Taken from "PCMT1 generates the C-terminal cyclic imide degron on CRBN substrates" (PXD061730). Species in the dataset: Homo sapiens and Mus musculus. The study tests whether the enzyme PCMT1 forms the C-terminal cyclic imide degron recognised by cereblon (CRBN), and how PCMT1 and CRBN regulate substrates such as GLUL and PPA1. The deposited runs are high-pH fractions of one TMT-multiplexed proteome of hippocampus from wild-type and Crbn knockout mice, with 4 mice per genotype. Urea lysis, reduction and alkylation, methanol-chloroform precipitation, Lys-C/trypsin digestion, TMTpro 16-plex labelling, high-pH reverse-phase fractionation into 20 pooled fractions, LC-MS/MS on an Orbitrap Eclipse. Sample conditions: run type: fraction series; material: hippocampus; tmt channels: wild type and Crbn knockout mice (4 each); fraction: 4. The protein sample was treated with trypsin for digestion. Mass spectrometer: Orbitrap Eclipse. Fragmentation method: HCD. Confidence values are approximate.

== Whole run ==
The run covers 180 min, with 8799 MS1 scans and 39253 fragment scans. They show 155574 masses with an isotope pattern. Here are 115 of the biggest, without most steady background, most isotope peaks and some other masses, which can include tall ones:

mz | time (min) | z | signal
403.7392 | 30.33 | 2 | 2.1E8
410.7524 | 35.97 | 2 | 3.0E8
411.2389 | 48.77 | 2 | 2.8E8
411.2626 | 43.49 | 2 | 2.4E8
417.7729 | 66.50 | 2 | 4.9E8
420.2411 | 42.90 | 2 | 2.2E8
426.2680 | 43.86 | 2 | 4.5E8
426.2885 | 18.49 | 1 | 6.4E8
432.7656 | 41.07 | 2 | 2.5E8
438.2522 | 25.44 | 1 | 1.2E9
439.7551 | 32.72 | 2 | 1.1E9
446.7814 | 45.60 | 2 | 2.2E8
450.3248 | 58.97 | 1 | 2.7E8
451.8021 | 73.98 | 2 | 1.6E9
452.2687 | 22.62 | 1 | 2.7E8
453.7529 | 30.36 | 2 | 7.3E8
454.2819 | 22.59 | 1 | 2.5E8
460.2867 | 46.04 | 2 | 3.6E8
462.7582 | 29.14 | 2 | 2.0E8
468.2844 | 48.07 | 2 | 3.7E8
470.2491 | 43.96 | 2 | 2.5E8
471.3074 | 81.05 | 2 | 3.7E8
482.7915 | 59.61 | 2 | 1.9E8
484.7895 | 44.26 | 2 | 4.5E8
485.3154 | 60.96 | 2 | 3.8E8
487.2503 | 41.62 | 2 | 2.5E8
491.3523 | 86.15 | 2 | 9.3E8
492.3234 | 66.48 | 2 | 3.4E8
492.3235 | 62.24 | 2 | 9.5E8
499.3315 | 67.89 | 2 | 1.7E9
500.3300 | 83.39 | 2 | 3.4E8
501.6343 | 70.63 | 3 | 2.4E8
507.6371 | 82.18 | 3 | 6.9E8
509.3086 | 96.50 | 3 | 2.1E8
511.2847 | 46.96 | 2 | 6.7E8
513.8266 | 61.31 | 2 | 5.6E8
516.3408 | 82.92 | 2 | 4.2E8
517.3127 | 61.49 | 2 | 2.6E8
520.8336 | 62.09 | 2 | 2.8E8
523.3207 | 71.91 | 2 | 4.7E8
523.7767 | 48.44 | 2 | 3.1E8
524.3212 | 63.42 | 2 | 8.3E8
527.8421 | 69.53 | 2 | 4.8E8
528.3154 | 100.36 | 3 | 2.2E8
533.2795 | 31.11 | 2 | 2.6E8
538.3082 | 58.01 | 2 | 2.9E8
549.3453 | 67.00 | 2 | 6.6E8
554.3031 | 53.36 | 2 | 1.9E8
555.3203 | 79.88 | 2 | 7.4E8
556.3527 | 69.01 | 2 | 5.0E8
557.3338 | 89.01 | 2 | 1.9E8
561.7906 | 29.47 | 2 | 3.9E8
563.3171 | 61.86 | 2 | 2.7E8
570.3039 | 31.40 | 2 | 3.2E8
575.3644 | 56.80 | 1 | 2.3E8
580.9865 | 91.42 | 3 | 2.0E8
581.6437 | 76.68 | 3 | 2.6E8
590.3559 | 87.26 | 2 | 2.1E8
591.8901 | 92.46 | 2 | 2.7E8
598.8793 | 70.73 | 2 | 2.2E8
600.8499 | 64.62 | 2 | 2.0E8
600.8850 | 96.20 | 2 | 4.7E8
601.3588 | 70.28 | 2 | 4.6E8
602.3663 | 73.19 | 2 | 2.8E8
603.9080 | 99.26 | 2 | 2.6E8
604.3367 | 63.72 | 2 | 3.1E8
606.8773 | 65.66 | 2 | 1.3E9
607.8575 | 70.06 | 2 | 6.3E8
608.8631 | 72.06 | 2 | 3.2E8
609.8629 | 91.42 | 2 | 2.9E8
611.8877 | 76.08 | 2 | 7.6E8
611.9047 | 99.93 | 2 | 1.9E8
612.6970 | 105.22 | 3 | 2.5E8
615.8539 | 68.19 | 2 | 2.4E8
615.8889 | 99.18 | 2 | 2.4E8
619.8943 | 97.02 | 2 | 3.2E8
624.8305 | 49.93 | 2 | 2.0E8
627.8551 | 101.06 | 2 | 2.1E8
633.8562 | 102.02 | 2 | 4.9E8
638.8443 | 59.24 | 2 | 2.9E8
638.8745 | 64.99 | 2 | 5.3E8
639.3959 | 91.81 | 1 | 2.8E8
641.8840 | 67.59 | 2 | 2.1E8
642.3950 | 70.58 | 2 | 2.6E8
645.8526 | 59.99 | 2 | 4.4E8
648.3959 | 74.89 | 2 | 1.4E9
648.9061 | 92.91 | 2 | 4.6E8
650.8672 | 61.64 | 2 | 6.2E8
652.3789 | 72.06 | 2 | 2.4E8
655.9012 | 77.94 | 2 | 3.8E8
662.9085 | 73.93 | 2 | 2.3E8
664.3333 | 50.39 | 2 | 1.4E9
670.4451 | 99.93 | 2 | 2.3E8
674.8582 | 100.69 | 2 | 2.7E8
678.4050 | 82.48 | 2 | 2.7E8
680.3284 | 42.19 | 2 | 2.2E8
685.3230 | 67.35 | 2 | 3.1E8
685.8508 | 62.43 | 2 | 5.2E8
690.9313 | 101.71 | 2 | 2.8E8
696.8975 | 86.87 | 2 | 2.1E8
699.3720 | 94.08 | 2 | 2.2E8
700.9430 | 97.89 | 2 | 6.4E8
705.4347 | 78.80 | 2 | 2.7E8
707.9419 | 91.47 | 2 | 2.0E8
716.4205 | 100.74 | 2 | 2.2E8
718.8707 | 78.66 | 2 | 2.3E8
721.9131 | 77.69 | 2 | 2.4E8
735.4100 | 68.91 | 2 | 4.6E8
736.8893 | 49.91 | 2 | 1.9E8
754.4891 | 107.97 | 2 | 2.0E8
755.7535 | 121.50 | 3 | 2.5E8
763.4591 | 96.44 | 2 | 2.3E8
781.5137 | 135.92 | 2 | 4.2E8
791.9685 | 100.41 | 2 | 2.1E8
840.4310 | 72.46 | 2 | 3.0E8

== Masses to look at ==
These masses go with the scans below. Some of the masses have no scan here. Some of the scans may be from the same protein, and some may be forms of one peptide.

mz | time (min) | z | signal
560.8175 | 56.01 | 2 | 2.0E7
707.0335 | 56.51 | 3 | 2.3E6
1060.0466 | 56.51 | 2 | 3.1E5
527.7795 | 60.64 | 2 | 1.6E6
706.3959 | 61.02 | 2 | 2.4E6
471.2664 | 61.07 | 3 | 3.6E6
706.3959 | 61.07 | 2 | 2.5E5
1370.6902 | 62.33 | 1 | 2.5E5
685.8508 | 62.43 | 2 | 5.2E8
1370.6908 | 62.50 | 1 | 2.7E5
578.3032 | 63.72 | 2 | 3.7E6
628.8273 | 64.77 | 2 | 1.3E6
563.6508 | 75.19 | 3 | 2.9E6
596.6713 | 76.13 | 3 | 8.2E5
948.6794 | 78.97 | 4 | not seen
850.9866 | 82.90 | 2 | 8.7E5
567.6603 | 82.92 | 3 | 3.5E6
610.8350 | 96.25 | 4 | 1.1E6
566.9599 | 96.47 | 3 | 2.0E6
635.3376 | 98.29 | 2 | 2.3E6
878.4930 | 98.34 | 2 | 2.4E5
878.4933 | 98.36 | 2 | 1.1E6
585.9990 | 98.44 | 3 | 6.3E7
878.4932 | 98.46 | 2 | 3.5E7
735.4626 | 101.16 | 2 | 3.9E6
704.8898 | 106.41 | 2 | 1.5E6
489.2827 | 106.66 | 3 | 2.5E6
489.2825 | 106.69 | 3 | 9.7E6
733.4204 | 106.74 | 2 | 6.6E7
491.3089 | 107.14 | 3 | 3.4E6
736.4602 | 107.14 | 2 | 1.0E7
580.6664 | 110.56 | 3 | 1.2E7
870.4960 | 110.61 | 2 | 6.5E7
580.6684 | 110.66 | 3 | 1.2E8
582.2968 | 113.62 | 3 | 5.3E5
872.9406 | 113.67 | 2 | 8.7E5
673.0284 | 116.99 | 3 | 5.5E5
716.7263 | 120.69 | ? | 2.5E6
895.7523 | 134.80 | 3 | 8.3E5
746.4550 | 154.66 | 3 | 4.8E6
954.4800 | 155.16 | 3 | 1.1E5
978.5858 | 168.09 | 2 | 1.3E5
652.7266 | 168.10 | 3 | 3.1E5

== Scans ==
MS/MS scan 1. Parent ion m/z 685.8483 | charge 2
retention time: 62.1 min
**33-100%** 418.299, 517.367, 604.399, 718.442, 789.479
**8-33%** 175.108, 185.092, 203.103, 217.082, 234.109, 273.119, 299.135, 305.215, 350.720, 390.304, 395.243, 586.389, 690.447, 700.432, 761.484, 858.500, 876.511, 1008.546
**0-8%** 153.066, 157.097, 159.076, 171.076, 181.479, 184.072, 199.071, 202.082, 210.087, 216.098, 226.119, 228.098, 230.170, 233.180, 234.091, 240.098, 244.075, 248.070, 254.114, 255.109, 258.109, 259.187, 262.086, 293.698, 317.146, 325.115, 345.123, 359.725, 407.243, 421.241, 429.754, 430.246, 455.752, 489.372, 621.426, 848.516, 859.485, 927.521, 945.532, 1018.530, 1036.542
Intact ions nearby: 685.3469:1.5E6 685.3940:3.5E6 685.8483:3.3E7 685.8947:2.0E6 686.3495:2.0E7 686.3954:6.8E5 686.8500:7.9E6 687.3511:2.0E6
Assigned peaks: 234.11 y2 | 418.30 b1 | 517.37 b2 | 604.40 b3 | 718.44 b4 | 789.48 b5 | 876.51 b6 | 1036.54 b7 | 216.10 y2-18 | 217.08 y2-17 | 317.15 y3-18 | 586.39 b3-18 | 700.43 b4-18 | 858.50 b6-18 | 859.49 b6-17 | 1018.53 b7-18 | 390.30 a1 | 489.37 a2 | 690.45 a4 | 761.48 a5 | 848.52 a6 | 1008.55 a7 | 159.08 internal AS | 175.11 internal TT-28 | 184.07 internal SN-18 | 185.09 internal TT-18 | 202.08 internal SN | 203.10 internal TT | 234.09 internal C[Carbamidomethyl]T-28 | 244.08 internal C[Carbamidomethyl]T-18 | 248.07 internal SC[Carbamidomethyl] | 255.11 internal SNA-18 | 262.09 internal C[Carbamidomethyl]T | 273.12 internal SNA | 305.22 tag ion
Match: [TMTpro]-IVSNASC[Carbamidomethyl]TTN
Reliability: very strong, 99%
Protein: Glyceraldehyde-3-phosphate dehydrogenase (Gapdh, P16858) (or a close relative)

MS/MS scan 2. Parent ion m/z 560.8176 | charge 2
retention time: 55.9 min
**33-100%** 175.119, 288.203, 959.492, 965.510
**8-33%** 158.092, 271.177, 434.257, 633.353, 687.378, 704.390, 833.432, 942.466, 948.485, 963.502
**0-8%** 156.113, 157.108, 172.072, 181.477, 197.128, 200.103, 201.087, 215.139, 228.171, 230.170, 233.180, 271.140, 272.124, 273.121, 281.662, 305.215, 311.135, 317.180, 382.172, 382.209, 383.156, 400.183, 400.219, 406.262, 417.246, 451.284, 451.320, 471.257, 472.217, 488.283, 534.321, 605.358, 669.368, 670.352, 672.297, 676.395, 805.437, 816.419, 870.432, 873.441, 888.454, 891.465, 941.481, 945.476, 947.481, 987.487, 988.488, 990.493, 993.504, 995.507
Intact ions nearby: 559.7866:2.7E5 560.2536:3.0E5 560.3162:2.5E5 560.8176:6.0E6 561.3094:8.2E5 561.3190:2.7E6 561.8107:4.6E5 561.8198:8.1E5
Assigned peaks: 175.12 y1 | 288.20 y2 | 417.25 y3 | 488.28 y4 | 687.38 y6 | 434.26 b1 | 633.35 b3 | 704.39 b4 | 833.43 b5 | 157.11 y1-18 | 158.09 y1-17 | 271.18 y2-17 | 400.22 y3-17 | 471.26 y4-17 | 669.37 y6-18 | 670.35 y6-17 | 406.26 a1 | 534.32 a2 | 605.36 a3 | 676.40 a4 | 805.44 a5 | 200.10 internal QA | 201.09 internal AE | 271.14 internal QAA | 272.12 internal AAE | 400.18 internal QAAE | 305.22 tag ion
Match: [TMTpro]-EQAAELR
Reliability: strong, 95%
Protein: 26S proteasome non-ATPase regulatory subunit 5 (Psmd5, Q8BJY1)

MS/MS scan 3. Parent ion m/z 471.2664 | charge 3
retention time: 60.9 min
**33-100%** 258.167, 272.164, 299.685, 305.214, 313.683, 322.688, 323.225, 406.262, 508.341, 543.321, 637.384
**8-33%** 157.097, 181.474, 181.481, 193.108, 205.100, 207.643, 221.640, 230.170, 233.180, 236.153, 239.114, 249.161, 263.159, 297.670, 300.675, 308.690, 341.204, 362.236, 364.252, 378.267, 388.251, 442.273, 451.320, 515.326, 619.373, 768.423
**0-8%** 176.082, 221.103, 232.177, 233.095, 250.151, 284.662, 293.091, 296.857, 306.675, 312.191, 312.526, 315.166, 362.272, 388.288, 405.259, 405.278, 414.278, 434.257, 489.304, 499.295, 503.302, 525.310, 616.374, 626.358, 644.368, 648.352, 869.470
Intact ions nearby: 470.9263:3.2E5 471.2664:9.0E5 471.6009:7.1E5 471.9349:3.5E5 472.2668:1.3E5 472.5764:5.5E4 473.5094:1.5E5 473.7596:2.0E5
Assigned peaks: 451.32 y1 | 508.34 y2 | 637.38 y3 | 768.42 y4 | 869.47 y5 | 406.26 b1 | 543.32 b2 | 272.16 b2^2 | 644.37 b3 | 322.69 b3^2 | 619.37 y3-18 | 525.31 b2-18 | 263.16 b2-18^2 | 626.36 b3-18 | 313.68 b3-18^2 | 378.27 a1 | 515.33 a2 | 616.37 a3 | 205.10 internal TM-28 | 221.10 internal HT-18 | 233.10 internal TM | 239.11 internal HT | 305.21 tag ion
Match: [TMTpro]-THTMEGK[TMTpro]
Reliability: very strong, 99%
Protein: Kinesin-1 heavy chain (Kif5b, Q61768) (or a close relative)

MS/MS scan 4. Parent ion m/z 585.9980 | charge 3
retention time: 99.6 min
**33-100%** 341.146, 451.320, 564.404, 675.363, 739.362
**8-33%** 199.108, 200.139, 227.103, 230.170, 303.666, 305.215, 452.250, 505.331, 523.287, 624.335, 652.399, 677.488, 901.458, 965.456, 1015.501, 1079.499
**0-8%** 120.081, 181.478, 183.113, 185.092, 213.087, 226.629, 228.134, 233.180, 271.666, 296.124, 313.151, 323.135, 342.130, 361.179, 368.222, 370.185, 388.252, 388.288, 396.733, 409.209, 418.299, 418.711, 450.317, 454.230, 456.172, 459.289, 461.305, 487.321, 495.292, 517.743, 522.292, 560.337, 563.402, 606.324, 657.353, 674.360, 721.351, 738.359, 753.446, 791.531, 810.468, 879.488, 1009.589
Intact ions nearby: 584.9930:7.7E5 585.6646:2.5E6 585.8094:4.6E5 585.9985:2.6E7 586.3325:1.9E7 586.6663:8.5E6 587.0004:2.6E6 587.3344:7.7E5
Assigned peaks: 451.32 y1 | 564.40 y2 | 677.49 y3 | 791.53 y4 | 452.25 b1 | 523.29 b2 | 624.34 b3 | 739.36 b4 | 965.46 b6 | 1079.50 b7 | 459.29 b2-64 | 560.34 b3-64 | 606.32 b3-18 | 675.36 b4-64 | 721.35 b4-18 | 901.46 b6-64 | 1015.50 b7-64 | 495.29 a2 | 185.09 internal DP-28 | 199.11 internal PE-28 | 200.14 internal NI-28 | 213.09 internal DP | 227.10 internal PE | 228.13 internal NI | 323.14 internal PEN-18 | 341.15 internal PEN | 342.13 internal DPE | 454.23 internal PENI | 456.17 internal DPEN | 305.22 tag ion
Match: [TMTpro]-M[Oxidation]ATDPENIIK[TMTpro]
Reliability: very strong, 99%
Protein: Synaptophysin (Syp, Q62277)

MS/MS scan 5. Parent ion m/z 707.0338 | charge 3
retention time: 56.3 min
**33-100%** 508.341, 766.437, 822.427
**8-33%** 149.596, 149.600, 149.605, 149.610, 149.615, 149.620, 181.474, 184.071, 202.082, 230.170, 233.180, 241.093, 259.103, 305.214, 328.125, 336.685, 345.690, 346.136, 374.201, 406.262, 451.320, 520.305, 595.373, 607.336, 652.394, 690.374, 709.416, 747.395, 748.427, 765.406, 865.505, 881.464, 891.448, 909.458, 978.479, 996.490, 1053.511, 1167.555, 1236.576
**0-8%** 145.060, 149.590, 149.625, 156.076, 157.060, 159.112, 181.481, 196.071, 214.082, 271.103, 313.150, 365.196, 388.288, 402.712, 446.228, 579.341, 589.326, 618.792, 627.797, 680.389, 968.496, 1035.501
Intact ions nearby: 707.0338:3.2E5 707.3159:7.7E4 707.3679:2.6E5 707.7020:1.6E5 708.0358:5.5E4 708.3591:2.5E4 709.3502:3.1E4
Assigned peaks: 451.32 y1 | 508.34 y2 | 595.37 y3 | 652.39 y4 | 709.42 y5 | 766.44 y6 | 865.51 y7 | 406.26 b1 | 520.31 b2 | 607.34 b3 | 765.41 b5 | 822.43 b6 | 909.46 b7 | 996.49 b8 | 1053.51 b9 | 1167.56 b10 | 748.43 y6-18 | 589.33 b3-18 | 690.37 b4-18 | 747.40 b5-18 | 891.45 b7-18 | 978.48 b8-18 | 1035.50 b9-18 | 1236.58 b11-18 | 579.34 a3 | 881.46 a7 | 968.50 a8 | 145.06 internal GS | 184.07 internal NS-18 | 202.08 internal NS | 241.09 internal SGN-18 | 259.10 internal SGN | 346.14 internal SSGN | 305.21 tag ion
Match: [TMTpro]-TNSTGGSSGNSVGGGSGK[TMTpro]
Reliability: very strong, 99%
Protein: ELKS/Rab6-interacting/CAST family member 1 (Erc1, Q99MI1)

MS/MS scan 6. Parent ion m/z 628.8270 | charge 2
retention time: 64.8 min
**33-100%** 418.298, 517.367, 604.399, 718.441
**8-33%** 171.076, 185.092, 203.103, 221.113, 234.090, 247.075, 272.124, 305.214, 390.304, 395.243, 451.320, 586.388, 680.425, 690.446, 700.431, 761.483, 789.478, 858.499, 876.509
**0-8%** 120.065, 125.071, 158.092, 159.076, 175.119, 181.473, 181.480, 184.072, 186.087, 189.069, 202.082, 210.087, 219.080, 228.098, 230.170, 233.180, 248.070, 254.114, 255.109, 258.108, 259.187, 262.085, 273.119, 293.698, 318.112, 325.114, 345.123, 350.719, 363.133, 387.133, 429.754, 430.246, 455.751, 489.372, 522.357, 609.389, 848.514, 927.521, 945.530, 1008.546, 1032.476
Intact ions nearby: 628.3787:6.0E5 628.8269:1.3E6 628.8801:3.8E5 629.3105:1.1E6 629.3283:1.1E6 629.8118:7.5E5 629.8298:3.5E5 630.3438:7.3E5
Compared with scan 1, this peptide measures about 114.04 Da lighter. The peaks in common include that scan's b1, b2, b3, b4, b5 and b6. Shifted by that mass: that scan's y2 to 120.07 (y1 here).
Assigned peaks: 120.07 y1 | 221.11 y2 | 418.30 b1 | 517.37 b2 | 604.40 b3 | 718.44 b4 | 789.48 b5 | 876.51 b6 | 203.10 y2-18 | 363.13 y3-18 | 586.39 b3-18 | 700.43 b4-18 | 858.50 b6-18 | 390.30 a1 | 489.37 a2 | 690.45 a4 | 761.48 a5 | 848.51 a6 | 158.09 internal NA-28 | 159.08 internal AS | 184.07 internal SN-18 | 186.09 internal NA | 202.08 internal SN | 234.09 internal C[Carbamidomethyl]T-28 | 248.07 internal SC[Carbamidomethyl] | 255.11 internal SNA-18 | 262.09 internal C[Carbamidomethyl]T | 273.12 internal SNA | 305.21 tag ion
Match: [TMTpro]-IVSNASC[Carbamidomethyl]TT
Reliability: very strong, 99%
Protein: Glyceraldehyde-3-phosphate dehydrogenase (Gapdh, P16858) (or a close relative)

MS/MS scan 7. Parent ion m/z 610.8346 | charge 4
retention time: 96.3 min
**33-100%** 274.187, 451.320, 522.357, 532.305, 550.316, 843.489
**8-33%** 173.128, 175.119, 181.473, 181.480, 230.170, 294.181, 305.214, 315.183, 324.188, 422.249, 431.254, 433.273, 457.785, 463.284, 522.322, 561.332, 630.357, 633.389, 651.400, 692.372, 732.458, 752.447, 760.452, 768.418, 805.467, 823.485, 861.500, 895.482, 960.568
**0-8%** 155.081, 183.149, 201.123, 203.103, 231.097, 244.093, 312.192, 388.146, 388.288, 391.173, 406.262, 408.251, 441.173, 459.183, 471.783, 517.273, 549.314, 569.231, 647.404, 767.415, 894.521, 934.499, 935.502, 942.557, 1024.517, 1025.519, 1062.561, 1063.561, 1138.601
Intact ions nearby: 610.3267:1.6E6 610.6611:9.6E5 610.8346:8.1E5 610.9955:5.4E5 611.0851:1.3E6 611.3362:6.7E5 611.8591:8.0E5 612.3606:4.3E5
Assigned peaks: 451.32 y1 | 522.36 y2 | 651.40 y3 | 752.45 y4 | 823.49 y5 | 894.52 y6 | 406.26 b1 | 463.28 b2 | 550.32 b3 | 760.45 b5 | 861.50 b6 | 960.57 b7 | 633.39 y3-18 | 805.47 y5-18 | 532.31 b3-18 | 843.49 b6-18 | 942.56 b7-18 | 522.32 a3 | 732.46 a5 | 173.13 internal TV-28 | 201.12 internal TV | 203.10 internal TE-28 | 231.10 internal TE | 244.09 internal DQ | 294.18 internal PLT-18 | 312.19 internal PLT | 388.15 internal TGND | 305.21 tag ion
Match: [TMTpro]-TGSPLTVATGNDQAATEAK[TMTpro]
Reliability: very strong, 99%
Protein: SH3-containing GRB2-like protein 3-interacting protein 1 (Sgip1, Q8VD37)
Another precursor seems to contribute: [TMTpro]-QQMLEQHLQDVR (3+, m/z 610.33): 175.12 y1 | 274.19 y2 | 517.27 y4 | 561.33 b2 | 630.36 y5 | 692.37 b3 | 767.42 y6 | 934.50 b5 | 1024.52 y8 | 1062.56 b6

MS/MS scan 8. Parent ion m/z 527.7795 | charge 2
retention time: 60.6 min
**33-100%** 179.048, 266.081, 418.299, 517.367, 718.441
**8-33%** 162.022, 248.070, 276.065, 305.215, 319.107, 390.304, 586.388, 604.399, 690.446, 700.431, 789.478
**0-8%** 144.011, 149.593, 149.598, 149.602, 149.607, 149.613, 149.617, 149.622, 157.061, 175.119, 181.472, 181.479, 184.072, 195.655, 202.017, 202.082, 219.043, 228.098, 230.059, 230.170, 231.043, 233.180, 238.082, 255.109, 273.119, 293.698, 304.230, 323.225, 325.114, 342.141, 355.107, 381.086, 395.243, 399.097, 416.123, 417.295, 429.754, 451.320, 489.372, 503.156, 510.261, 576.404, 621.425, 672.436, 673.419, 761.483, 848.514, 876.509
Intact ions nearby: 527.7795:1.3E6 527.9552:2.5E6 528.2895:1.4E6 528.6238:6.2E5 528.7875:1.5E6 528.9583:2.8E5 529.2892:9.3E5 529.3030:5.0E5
Relative to scan 6, this peptide measures about 202.10 Da lighter. Shared peaks include that scan's b1, b2, b3, b4, b5 and b6.
Assigned peaks: 179.05 y1 | 266.08 y2 | 418.30 b1 | 517.37 b2 | 604.40 b3 | 718.44 b4 | 789.48 b5 | 876.51 b6 | 248.07 y2-18 | 319.11 y3-18 | 586.39 b3-18 | 700.43 b4-18 | 390.30 a1 | 489.37 a2 | 576.40 a3 | 690.45 a4 | 761.48 a5 | 848.51 a6 | 184.07 internal SN-18 | 202.08 internal SN | 255.11 internal SNA-18 | 273.12 internal SNA | 305.22 tag ion
Match: [TMTpro]-IVSNASC[Carbamidomethyl]
Reliability: very strong, 99%
Protein: Glyceraldehyde-3-phosphate dehydrogenase (Gapdh, P16858) (or a close relative)

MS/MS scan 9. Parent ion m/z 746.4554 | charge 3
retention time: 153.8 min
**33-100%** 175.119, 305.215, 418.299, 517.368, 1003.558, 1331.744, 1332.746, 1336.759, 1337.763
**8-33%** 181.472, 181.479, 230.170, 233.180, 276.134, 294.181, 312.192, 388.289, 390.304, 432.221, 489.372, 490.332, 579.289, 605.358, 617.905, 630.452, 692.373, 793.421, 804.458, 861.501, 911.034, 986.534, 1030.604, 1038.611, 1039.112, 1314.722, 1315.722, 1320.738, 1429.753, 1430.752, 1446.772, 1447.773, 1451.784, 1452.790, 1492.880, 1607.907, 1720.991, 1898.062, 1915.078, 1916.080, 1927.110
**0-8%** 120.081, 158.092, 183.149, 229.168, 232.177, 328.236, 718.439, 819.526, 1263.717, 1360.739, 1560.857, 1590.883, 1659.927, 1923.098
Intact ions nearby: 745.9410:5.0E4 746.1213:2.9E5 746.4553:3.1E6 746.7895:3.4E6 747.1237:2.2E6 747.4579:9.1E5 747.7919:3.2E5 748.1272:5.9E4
Assigned peaks: 175.12 y1 | 432.22 y3 | 579.29 y4 | 692.37 y5 | 793.42 y6 | 1003.56 y8 | 718.44 y9^2 | 1492.88 y10 | 1607.91 y11 | 804.46 y11^2 | 1720.99 y12 | 418.30 b1 | 517.37 b2 | 630.45 b3 | 617.91 b6^2 | 158.09 y1-17 | 986.53 y8-17 | 1590.88 y11-17 | 390.30 a1 | 489.37 a2 | 276.13 internal FQ | 294.18 internal PIT-18 | 312.19 internal PIT | 490.33 internal GK[TMTpro] | 605.36 internal N[Deamidated]GK[TMTpro] | 120.08 F immonium | 305.22 tag ion
Match: [TMTpro]-LVIN[Deamidated]GK[TMTpro]PITIFQER
Reliability: very strong, 98%
Protein: Glyceraldehyde-3-phosphate dehydrogenase (Gapdh, P16858)

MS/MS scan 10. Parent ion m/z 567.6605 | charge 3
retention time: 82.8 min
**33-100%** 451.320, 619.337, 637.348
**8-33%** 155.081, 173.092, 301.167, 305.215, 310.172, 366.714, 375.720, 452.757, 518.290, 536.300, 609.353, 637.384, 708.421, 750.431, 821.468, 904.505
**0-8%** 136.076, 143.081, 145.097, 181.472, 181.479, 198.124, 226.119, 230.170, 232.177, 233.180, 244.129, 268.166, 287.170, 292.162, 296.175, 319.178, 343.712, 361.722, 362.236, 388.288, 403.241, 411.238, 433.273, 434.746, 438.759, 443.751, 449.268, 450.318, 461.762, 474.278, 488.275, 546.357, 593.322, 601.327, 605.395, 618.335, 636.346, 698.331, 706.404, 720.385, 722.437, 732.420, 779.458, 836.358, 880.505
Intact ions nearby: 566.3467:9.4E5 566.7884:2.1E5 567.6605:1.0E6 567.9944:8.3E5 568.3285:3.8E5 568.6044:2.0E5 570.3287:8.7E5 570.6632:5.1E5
Assigned peaks: 451.32 y1 | 637.38 y3 | 708.42 y4 | 779.46 y5 | 880.51 y6 | 362.24 b1 | 449.27 b2 | 536.30 b3 | 637.35 b4 | 750.43 b5 | 821.47 b6 | 518.29 b3-18 | 619.34 b4-18 | 732.42 b5-18 | 904.51 b7-18 | 609.35 a4 | 722.44 a5 | 143.08 internal AA | 145.10 internal AT-28 | 155.08 internal AT-18 | 173.09 internal AT | 226.12 internal ATA-18 | 244.13 internal ATA | 305.22 tag ion
Match: [TMTpro]-GSSTIATAAADK[TMTpro]
Reliability: very strong, 99%
Protein: Exportin-2 (Cse1l, Q9ERK4)

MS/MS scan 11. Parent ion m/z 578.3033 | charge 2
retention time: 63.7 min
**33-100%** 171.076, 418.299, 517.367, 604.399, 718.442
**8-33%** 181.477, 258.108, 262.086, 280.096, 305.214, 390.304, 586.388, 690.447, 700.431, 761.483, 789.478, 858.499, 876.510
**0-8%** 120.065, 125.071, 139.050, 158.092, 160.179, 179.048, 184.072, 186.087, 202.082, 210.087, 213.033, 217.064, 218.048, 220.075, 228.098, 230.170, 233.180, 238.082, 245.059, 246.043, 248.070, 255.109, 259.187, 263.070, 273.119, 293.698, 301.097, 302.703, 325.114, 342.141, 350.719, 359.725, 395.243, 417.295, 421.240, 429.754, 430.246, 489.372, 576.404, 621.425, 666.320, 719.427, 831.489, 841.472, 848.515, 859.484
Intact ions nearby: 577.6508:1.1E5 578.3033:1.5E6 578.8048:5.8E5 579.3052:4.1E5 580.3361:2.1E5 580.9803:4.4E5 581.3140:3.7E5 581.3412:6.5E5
Against scan 6, this peptide measures about 101.05 Da lighter. The peaks in common include scan 6's b1, b2, b3, b4, b5, b6 and y1.
Assigned peaks: 120.07 y1 | 280.10 y2 | 418.30 b1 | 517.37 b2 | 604.40 b3 | 718.44 b4 | 789.48 b5 | 876.51 b6 | 262.09 y2-18 | 586.39 b3-18 | 700.43 b4-18 | 858.50 b6-18 | 859.48 b6-17 | 390.30 a1 | 489.37 a2 | 576.40 a3 | 690.45 a4 | 761.48 a5 | 848.52 a6 | 158.09 internal NA-28 | 184.07 internal SN-18 | 186.09 internal NA | 202.08 internal SN | 220.08 internal SC[Carbamidomethyl]-28 | 248.07 internal SC[Carbamidomethyl] | 255.11 internal SNA-18 | 273.12 internal SNA | 305.21 tag ion
Match: [TMTpro]-IVSNASC[Carbamidomethyl]T
Reliability: very strong, 99%
Protein: Glyceraldehyde-3-phosphate dehydrogenase (Gapdh, P16858) (or a close relative)

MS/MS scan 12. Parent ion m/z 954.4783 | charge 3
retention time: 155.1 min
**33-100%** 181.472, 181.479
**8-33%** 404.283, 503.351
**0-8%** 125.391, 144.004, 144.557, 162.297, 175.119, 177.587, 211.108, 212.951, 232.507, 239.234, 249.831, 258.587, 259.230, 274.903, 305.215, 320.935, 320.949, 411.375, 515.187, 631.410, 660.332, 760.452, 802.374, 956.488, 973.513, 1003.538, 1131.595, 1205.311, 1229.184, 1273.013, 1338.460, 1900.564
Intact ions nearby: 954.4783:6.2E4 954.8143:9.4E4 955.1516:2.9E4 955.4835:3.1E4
Assigned peaks: 175.12 y1 | 660.33 y5 | 404.28 b1 | 503.35 b2 | 631.41 b3 | 760.45 b4 | 1003.54 b6 | 1131.60 b7 | 305.22 tag ion
Match: [TMTpro]-VVQEENQHMQM[Oxidation]TIQALQDELR isolated at M+1
Reliability: weak, 50%
Competing matches: [TMTpro]-VVQEENQHM[Oxidation]QMTIQALQDELR isolated at M+1 - weak, 40%
The site of the modification is ambiguous.
Protein: ELKS/Rab6-interacting/CAST family member 1 (Erc1, Q99MI1)

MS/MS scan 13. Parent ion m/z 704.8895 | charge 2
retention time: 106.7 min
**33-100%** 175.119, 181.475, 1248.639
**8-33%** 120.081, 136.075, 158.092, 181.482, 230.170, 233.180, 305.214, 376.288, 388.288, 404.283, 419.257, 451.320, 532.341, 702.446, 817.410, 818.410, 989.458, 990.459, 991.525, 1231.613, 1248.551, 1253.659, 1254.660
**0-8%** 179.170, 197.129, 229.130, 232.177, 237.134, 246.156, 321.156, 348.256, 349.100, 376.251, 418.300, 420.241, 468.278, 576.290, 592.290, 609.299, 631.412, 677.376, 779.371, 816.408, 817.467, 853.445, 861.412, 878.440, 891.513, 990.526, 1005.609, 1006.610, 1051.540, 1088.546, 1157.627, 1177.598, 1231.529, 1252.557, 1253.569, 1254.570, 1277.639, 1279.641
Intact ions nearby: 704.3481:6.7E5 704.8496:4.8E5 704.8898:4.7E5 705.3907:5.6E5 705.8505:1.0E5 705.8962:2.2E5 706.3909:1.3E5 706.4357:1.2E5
Assigned peaks: 175.12 y1 | 246.16 y2 | 576.29 y5 | 990.53 y9 | 419.26 b1 | 532.34 b2 | 631.41 b3 | 702.45 b4 | 158.09 y1-17 | 229.13 y2-17 | 305.21 tag ion
Match: [TMTpro]-NLVAMGC[Carbamidomethyl]LAR
Reliability: strong, 90%
Protein: Immunoglobulin heavy constant mu (Ighm, P01872)

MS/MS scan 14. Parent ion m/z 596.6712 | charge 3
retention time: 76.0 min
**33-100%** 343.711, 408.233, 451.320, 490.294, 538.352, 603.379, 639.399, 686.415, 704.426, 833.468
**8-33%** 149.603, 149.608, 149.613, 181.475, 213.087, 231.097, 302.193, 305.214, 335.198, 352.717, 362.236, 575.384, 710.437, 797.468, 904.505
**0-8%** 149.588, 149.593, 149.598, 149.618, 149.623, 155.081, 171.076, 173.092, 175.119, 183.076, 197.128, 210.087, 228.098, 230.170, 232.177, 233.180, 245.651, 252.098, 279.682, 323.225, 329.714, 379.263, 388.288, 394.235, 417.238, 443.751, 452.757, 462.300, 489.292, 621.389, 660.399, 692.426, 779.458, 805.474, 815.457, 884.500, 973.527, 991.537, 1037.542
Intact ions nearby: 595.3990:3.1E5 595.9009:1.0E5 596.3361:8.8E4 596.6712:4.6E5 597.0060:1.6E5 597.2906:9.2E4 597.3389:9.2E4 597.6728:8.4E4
Assigned peaks: 451.32 y1 | 538.35 y2 | 639.40 y3 | 710.44 y4 | 797.47 y5 | 884.50 y6 | 362.24 b1 | 490.29 b2 | 603.38 b3 | 704.43 b4 | 833.47 b5 | 904.51 b6 | 991.54 b7 | 621.39 y3-18 | 692.43 y4-18 | 779.46 y5-18 | 686.42 b4-18 | 815.46 b5-18 | 973.53 b7-18 | 462.30 a2 | 575.38 a3 | 805.47 a5 | 155.08 internal AT-18 | 173.09 internal AT | 213.09 internal TE-18 | 231.10 internal TE | 305.21 tag ion
Match: [TMTpro]-GQLTEASSATSK[TMTpro]
Reliability: very strong, 99%
Protein: Inositol 1,4,5-trisphosphate-gated calcium channel ITPR2 (Itpr2, Q9Z329)

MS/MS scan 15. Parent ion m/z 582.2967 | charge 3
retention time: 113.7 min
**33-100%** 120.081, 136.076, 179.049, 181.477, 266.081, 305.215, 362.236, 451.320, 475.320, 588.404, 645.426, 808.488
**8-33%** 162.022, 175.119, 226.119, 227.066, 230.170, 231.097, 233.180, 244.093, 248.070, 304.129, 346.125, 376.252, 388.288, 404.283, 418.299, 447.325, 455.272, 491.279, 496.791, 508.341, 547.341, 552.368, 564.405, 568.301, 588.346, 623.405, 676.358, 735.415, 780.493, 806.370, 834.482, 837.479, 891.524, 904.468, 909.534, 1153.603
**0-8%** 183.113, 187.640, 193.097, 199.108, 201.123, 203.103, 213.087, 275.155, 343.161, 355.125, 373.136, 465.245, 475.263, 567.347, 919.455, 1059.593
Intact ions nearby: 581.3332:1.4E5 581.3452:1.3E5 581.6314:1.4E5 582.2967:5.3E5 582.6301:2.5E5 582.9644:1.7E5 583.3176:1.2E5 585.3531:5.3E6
Assigned peaks: 179.05 y1 | 266.08 y2 | 362.24 b1 | 475.32 b2 | 588.40 b3 | 645.43 b4 | 808.49 b5 | 909.53 b6 | 1153.60 b8 | 248.07 y2-18 | 891.52 b6-18 | 447.33 a2 | 780.49 a5 | 203.10 internal TE-28 | 213.09 internal TE-18 | 231.10 internal TE | 244.09 internal DQ | 343.16 internal DQV | 346.13 internal TED | 355.13 internal EDQ-18 | 373.14 internal EDQ | 136.08 Y immonium | 305.22 tag ion
Match: [TMTpro]-GILGYTEDQVVSC[Carbamidomethyl]
Reliability: very strong, 99%
Protein: Glyceraldehyde-3-phosphate dehydrogenase (Gapdh, P16858)

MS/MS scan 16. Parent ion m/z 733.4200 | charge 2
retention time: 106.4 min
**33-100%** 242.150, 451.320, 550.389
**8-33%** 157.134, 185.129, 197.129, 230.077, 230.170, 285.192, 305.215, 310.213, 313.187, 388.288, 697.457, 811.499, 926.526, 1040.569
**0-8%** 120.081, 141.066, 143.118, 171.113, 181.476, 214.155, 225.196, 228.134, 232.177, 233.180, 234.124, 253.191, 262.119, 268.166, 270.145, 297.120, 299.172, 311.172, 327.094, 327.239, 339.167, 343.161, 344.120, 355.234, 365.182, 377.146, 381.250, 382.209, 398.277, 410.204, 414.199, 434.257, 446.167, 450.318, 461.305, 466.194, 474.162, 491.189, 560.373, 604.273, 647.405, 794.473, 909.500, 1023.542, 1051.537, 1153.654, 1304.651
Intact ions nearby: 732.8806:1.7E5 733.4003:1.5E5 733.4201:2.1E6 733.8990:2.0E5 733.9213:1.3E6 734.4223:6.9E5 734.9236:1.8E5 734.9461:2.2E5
Assigned peaks: 451.32 y1 | 550.39 y2 | 697.46 y3 | 811.50 y4 | 926.53 y5 | 1040.57 y6 | 1153.65 y7 | 242.15 b3 | 313.19 b4 | 794.47 y4-17 | 909.50 y5-17 | 1023.54 y6-17 | 214.16 a3 | 285.19 a4 | 143.12 internal GI-28 | 157.13 internal IA-28 | 171.11 internal GI | 185.13 internal IA | 228.13 internal LN | 230.08 internal ND | 234.12 internal NF-28 | 262.12 internal NF | 299.17 internal ALN | 343.16 internal LND | 344.12 internal NDN | 355.23 internal GIAL | 377.15 internal DNF | 414.20 internal ALND | 491.19 internal NDNF | 120.08 F immonium | 305.22 tag ion
Match: AGIALNDNFVK[TMTpro]
Reliability: very strong, 99%
Protein: Glyceraldehyde-3-phosphate dehydrogenase (Gapdh, P16858) (or a close relative)

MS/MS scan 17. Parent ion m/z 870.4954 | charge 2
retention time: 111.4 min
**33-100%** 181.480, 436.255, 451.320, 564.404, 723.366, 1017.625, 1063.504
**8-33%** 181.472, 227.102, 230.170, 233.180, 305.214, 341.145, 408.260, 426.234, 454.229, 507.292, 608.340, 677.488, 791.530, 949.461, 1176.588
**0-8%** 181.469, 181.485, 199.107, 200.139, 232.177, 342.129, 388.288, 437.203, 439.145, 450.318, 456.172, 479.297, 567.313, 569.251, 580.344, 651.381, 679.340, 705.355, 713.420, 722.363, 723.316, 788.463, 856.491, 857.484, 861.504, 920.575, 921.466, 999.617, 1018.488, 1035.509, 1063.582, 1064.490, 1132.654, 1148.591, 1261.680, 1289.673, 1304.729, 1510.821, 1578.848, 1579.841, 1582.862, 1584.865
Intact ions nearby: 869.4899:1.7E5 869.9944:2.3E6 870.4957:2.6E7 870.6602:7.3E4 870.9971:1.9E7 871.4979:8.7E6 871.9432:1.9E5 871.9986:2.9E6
Compared with scan 4, the neutral mass is about 16.00 Da lighter. Recurring here: that scan's y1, y2, y3 and y4. Shifted by that mass: that scan's b1 to 436.26, b2 to 507.29, b3 to 608.34, b4 to 723.37, b6 to 949.46.
Assigned peaks: 451.32 y1 | 564.40 y2 | 677.49 y3 | 791.53 y4 | 920.58 y5 | 1017.63 y6 | 1132.65 y7 | 1304.73 y9 | 436.26 b1 | 507.29 b2 | 608.34 b3 | 723.37 b4 | 949.46 b6 | 1063.50 b7 | 1176.59 b8 | 1289.67 b9 | 999.62 y6-18 | 705.36 b4-18 | 408.26 a1 | 479.30 a2 | 580.34 a3 | 921.47 a6 | 1035.51 a7 | 1148.59 a8 | 1261.68 a9 | 199.11 internal PE-28 | 227.10 internal PE | 341.15 internal PEN | 342.13 internal DPE | 454.23 internal PENI | 456.17 internal DPEN | 567.31 internal PENII | 305.21 tag ion
Match: [TMTpro]-MATDPENIIK[TMTpro]
Reliability: very strong, 99%
Protein: Synaptophysin (Syp, Q62277)

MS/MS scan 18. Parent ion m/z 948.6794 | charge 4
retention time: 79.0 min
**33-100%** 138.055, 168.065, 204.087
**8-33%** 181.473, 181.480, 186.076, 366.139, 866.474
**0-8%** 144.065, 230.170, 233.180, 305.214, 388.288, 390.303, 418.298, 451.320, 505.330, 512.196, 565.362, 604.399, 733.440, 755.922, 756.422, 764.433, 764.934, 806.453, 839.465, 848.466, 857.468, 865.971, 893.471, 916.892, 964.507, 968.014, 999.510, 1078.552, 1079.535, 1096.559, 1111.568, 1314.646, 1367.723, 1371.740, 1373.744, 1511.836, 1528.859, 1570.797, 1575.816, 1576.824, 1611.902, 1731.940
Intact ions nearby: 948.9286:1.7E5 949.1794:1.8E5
Assigned peaks: 451.32 y1 | 565.36 y2 | 1111.57 y7 | 418.30 b1 | 505.33 b2 | 604.40 b3 | 733.44 b4 | 893.47 b5 | 964.51 b6 | 1078.55 b7 | 390.30 a1 | 138.06 oxonium HexNAc fragment | 144.07 oxonium HexNAc fragment | 168.07 oxonium HexNAc-2H2O | 186.08 oxonium HexNAc-H2O | 204.09 oxonium HexNAc | 366.14 oxonium HexHexNAc | 512.20 oxonium HexHexNAcFuc | 764.93 Y0^2 | 866.47 Y1^2 | 968.01 Y2^2 | 1528.86 Y0 | 1731.94 Y1 | 305.21 tag ion
Match: [TMTpro]-LSVEC[Carbamidomethyl]ANK[TMTpro] with an N-glycan of about 2263 Da, composition not settled
Reliability: strong, 90%
Protein: Synaptophysin (Syp, Q62277)

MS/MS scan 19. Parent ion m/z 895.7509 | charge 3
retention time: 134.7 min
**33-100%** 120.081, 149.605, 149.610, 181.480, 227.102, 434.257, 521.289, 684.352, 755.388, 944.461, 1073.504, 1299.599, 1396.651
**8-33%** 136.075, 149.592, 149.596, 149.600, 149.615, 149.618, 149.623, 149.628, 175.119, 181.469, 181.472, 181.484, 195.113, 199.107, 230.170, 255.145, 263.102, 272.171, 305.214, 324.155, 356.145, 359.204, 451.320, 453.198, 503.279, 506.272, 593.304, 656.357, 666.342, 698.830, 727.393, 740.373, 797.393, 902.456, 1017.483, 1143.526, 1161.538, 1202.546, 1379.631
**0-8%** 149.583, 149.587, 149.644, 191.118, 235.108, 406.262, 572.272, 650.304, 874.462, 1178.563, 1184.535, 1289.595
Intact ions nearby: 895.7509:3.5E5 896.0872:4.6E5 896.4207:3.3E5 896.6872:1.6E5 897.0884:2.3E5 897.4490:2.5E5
Assigned peaks: 175.12 y1 | 272.17 y2 | 359.20 y3 | 506.27 y4 | 593.30 y5 | 740.37 y6 | 797.39 y7 | 944.46 y8 | 1073.50 y9 | 1202.55 y10 | 1299.60 y11 | 650.30 y11^2 | 1396.65 y12 | 698.83 y12^2 | 434.26 b1 | 521.29 b2 | 684.35 b3 | 755.39 b4 | 902.46 b5 | 1017.48 b6 | 1161.54 b8 | 1289.60 b9 | 255.15 y2-17 | 1184.54 y10-18 | 1379.63 y12-17 | 503.28 b2-18 | 666.34 b3-18 | 1143.53 b8-18 | 406.26 a1 | 656.36 a3 | 727.39 a4 | 874.46 a5 | 195.11 internal PP | 199.11 internal PE-28 | 227.10 internal PE | 235.11 internal YA | 263.10 internal FD | 324.16 internal PPE | 356.15 internal PEE | 453.20 internal PPEE | 120.08 F immonium | 136.08 Y immonium | 305.21 tag ion
Match: [TMTpro]-ESYAFDGSQPPEEFGFSFSPR
Reliability: very strong, 99%
Protein: HCLS1-associated protein X-1 (Hax1, O35387)

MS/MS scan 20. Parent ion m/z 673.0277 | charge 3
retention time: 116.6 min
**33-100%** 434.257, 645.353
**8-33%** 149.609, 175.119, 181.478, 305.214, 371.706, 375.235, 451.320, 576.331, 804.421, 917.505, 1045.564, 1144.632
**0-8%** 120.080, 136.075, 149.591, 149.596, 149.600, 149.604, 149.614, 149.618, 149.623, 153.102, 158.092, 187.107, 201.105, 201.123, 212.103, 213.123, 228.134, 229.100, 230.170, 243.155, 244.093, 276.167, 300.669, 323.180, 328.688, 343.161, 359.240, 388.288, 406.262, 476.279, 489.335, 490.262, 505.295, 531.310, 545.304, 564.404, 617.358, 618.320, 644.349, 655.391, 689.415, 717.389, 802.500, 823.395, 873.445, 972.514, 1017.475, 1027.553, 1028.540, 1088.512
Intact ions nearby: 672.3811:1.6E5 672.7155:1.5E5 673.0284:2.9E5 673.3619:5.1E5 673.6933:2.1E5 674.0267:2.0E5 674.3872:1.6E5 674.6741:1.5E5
Assigned peaks: 175.12 y1 | 276.17 y2 | 375.24 y3 | 490.26 y4 | 618.32 y5 | 717.39 y6 | 804.42 y7 | 917.51 y8 | 1045.56 y9 | 1144.63 y10 | 434.26 b1 | 531.31 b2 | 645.35 b3 | 873.45 b5 | 972.51 b6 | 158.09 y1-17 | 1027.55 y9-18 | 1028.54 y9-17 | 406.26 a1 | 617.36 a3 | 187.11 internal SV | 201.11 internal PM-28 | 201.12 internal LS | 212.10 internal PN | 228.13 internal VQ | 229.10 internal PM | 244.09 internal QD | 343.16 internal VQD | 305.21 tag ion
Match: [TMTpro]-EPNPMVQLSVQDVTR
Reliability: very strong, 99%
Protein: Extended synaptotagmin-1 (Esyt1, Q3U7R1)
Another precursor seems to contribute: [TMTpro]-AEALLQAGHYDADAIR (3+, m/z 673.36): 359.24 y3 | 505.30 b2 | 545.30 y5 | 576.33 b3 | 689.42 b4 | 802.50 b5 | 823.40 y7 | 1017.48 y9 | 1088.51 y10

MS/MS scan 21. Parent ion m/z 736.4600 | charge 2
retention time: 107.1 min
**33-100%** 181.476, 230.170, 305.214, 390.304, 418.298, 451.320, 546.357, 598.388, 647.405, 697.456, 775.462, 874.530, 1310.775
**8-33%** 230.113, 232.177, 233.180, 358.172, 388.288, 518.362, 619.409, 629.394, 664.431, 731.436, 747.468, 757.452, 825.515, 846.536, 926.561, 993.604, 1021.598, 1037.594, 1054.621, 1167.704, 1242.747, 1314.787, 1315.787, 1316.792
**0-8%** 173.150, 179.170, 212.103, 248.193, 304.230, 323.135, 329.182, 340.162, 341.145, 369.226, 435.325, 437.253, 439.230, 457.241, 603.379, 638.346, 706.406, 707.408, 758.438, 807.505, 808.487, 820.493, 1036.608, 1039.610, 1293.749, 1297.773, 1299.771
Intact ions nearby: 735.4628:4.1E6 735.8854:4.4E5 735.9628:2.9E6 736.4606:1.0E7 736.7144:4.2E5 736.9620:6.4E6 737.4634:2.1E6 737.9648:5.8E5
Assigned peaks: 451.32 y1 | 598.39 y2 | 697.46 y3 | 825.52 y4 | 926.56 y5 | 1054.62 y6 | 418.30 b1 | 546.36 b2 | 647.41 b3 | 775.46 b4 | 874.53 b5 | 1021.60 b6 | 807.51 y4-18 | 808.49 y4-17 | 1036.61 y6-18 | 1037.59 y6-17 | 629.39 b3-18 | 757.45 b4-18 | 758.44 b4-17 | 390.30 a1 | 518.36 a2 | 619.41 a3 | 747.47 a4 | 846.54 a5 | 993.60 a6 | 212.10 internal QT-18 | 230.11 internal QT | 329.18 internal TQV | 340.16 internal QTQ-18 | 358.17 internal QTQ | 457.24 internal QTQV | 305.21 tag ion
Match: [TMTpro]-LQTQVFK[TMTpro]
Reliability: very strong, 99%
Protein: Small ribosomal subunit protein uS4 (Rps9, Q6ZWN5)

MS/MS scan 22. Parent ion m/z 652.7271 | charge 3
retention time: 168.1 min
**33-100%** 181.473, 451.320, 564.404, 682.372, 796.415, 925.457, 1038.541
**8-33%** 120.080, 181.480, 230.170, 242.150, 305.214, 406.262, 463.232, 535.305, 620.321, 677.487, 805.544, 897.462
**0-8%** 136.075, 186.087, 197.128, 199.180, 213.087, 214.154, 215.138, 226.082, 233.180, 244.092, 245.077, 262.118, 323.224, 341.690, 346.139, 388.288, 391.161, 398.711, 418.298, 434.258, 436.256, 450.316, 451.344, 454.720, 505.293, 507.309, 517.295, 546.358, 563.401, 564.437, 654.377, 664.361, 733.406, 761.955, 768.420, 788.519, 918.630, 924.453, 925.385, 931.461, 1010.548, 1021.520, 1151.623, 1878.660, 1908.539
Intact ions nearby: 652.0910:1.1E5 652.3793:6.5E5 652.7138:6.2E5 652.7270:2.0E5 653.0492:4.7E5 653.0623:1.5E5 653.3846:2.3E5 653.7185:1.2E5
Assigned peaks: 451.32 y1 | 564.40 y2 | 677.49 y3 | 805.54 y4 | 918.63 y5 | 406.26 b1 | 535.31 b2 | 682.37 b3 | 796.42 b4 | 925.46 b5 | 1038.54 b6 | 1151.62 b7 | 788.52 y4-17 | 517.30 b2-18 | 664.36 b3-18 | 1021.52 b6-17 | 507.31 a2 | 654.38 a3 | 768.42 a4 | 897.46 a5 | 1010.55 a6 | 214.15 internal IQ-28 | 226.08 internal NE-18 | 242.15 internal IQ | 244.09 internal NE | 262.12 internal FN | 391.16 internal EFN | 120.08 F immonium | 305.21 tag ion
Match: [TMTpro]-TEFNELIQLLK[TMTpro]
Reliability: very strong, 99%
Protein: Tryptophan 5-hydroxylase 2 (Tph2, Q8CGV2)

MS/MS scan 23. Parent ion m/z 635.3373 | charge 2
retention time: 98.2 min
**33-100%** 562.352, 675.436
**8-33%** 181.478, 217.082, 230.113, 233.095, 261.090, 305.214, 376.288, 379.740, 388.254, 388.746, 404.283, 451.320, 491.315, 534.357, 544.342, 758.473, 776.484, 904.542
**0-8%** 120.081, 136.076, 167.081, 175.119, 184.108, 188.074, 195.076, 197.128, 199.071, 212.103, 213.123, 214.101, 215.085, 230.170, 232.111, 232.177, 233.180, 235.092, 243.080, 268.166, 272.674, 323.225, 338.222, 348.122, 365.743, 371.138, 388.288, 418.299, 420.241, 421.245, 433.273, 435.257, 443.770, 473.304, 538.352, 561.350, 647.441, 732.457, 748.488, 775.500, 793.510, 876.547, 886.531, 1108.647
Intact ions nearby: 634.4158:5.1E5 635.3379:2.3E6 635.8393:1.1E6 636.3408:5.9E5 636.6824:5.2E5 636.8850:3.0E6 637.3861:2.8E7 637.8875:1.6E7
Assigned peaks: 235.09 y2 | 404.28 b1 | 491.32 b2 | 562.35 b3 | 675.44 b4 | 776.48 b5 | 904.54 b6 | 217.08 y2-18 | 348.12 y3-18 | 473.30 b2-18 | 544.34 b3-18 | 758.47 b5-18 | 886.53 b6-18 | 376.29 a1 | 534.36 a3 | 647.44 a4 | 748.49 a5 | 876.55 a6 | 212.10 internal TQ-18 | 230.11 internal TQ | 233.10 internal ME-28 | 243.08 internal ME-18 | 261.09 internal ME | 305.21 tag ion
Match: [TMTpro]-VSALTQMES
Reliability: very strong, 99%
Protein: Transmembrane emp24 domain-containing protein 7 (Tmed7, D3YZZ5) (or a close relative)

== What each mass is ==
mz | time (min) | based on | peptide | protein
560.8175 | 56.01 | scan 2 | [TMTpro]-EQAAELR | Psmd5
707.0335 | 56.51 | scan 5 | [TMTpro]-TNSTGGSSGNSVGGGSGK[TMTpro] | Erc1
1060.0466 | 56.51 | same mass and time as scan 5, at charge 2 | [TMTpro]-TNSTGGSSGNSVGGGSGK[TMTpro] | Erc1
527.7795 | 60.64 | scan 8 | [TMTpro]-IVSNASC[Carbamidomethyl] | Gapdh (or a close relative)
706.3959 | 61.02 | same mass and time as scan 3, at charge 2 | [TMTpro]-THTMEGK[TMTpro] | Kif5b (or a close relative)
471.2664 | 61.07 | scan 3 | [TMTpro]-THTMEGK[TMTpro] | Kif5b (or a close relative)
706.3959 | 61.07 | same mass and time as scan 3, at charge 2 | [TMTpro]-THTMEGK[TMTpro] | Kif5b (or a close relative)
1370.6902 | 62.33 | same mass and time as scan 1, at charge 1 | [TMTpro]-IVSNASC[Carbamidomethyl]TTN | Gapdh (or a close relative)
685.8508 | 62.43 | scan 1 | [TMTpro]-IVSNASC[Carbamidomethyl]TTN | Gapdh (or a close relative)
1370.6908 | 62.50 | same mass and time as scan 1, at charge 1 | [TMTpro]-IVSNASC[Carbamidomethyl]TTN | Gapdh (or a close relative)
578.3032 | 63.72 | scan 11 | [TMTpro]-IVSNASC[Carbamidomethyl]T | Gapdh (or a close relative)
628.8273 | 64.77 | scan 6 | [TMTpro]-IVSNASC[Carbamidomethyl]TT | Gapdh (or a close relative)
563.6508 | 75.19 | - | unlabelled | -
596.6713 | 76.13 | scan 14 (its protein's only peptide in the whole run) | [TMTpro]-GQLTEASSATSK[TMTpro] | Itpr2 (rests on one peptide)
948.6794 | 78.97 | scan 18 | [TMTpro]-LSVEC[Carbamidomethyl]ANK[TMTpro], glycosylated (about 2263 Da of glycan, composition uncertain) | Syp
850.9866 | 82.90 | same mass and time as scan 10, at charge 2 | [TMTpro]-GSSTIATAAADK[TMTpro] | Cse1l
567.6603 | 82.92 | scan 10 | [TMTpro]-GSSTIATAAADK[TMTpro] | Cse1l
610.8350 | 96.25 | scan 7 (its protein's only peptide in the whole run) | [TMTpro]-TGSPLTVATGNDQAATEAK[TMTpro] | Sgip1 (rests on one peptide)
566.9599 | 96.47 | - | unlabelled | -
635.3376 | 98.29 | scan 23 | [TMTpro]-VSALTQMES | Tmed7 (or a close relative)
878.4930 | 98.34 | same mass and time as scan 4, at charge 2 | [TMTpro]-M[Oxidation]ATDPENIIK[TMTpro] | Syp
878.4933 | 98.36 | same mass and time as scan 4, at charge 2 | [TMTpro]-M[Oxidation]ATDPENIIK[TMTpro] | Syp
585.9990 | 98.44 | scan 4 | [TMTpro]-M[Oxidation]ATDPENIIK[TMTpro] | Syp
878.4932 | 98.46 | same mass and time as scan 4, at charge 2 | [TMTpro]-M[Oxidation]ATDPENIIK[TMTpro] | Syp
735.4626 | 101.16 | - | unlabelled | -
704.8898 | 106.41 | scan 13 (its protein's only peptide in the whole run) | [TMTpro]-NLVAMGC[Carbamidomethyl]LAR | Ighm (rests on one peptide)
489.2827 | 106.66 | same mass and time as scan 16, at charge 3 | AGIALNDNFVK[TMTpro] | Gapdh (or a close relative)
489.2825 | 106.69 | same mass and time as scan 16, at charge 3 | AGIALNDNFVK[TMTpro] | Gapdh (or a close relative)
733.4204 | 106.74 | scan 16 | AGIALNDNFVK[TMTpro] | Gapdh (or a close relative)
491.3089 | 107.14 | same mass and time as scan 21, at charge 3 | [TMTpro]-LQTQVFK[TMTpro] | Rps9
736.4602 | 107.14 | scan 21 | [TMTpro]-LQTQVFK[TMTpro] | Rps9
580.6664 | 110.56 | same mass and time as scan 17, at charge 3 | [TMTpro]-MATDPENIIK[TMTpro] | Syp
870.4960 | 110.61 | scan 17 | [TMTpro]-MATDPENIIK[TMTpro] | Syp
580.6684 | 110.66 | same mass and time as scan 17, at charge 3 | [TMTpro]-MATDPENIIK[TMTpro] | Syp
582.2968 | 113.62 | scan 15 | [TMTpro]-GILGYTEDQVVSC[Carbamidomethyl] | Gapdh
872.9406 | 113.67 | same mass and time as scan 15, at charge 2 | [TMTpro]-GILGYTEDQVVSC[Carbamidomethyl] | Gapdh
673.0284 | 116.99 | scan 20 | [TMTpro]-EPNPMVQLSVQDVTR | Esyt1
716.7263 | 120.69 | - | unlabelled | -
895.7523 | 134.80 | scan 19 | [TMTpro]-ESYAFDGSQPPEEFGFSFSPR | Hax1
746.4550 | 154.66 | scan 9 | [TMTpro]-LVIN[Deamidated]GK[TMTpro]PITIFQER | Gapdh
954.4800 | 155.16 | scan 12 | [TMTpro]-VVQEENQHMQM[Oxidation]TIQALQDELR isolated at M+1 (site uncertain) | Erc1
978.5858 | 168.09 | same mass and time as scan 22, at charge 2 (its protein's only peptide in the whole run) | [TMTpro]-TEFNELIQLLK[TMTpro] | Tph2 (rests on one peptide)
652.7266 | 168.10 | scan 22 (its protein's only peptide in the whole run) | [TMTpro]-TEFNELIQLLK[TMTpro] | Tph2 (rests on one peptide)

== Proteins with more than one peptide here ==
- Scans 1, 6, 8, 9, 11, 15 and 16: 7 peptides of Glyceraldehyde-3-phosphate dehydrogenase (Gapdh, P16858). These scans cover residues 65-78, 144-153, 270-282 and 297-307 of its 333 residues. 5 of the peptides could also come from a close relative.
- Scans 4, 17 and 18: 2 peptides of Synaptophysin (Syp, Q62277). These scans cover residues 53-60 and 170-179 of its 314 residues.
- Scans 5 and 12: 2 peptides of ELKS/Rab6-interacting/CAST family member 1 (Erc1, Q99MI1). These scans cover residues 35-52 and 217-237 of its 1120 residues.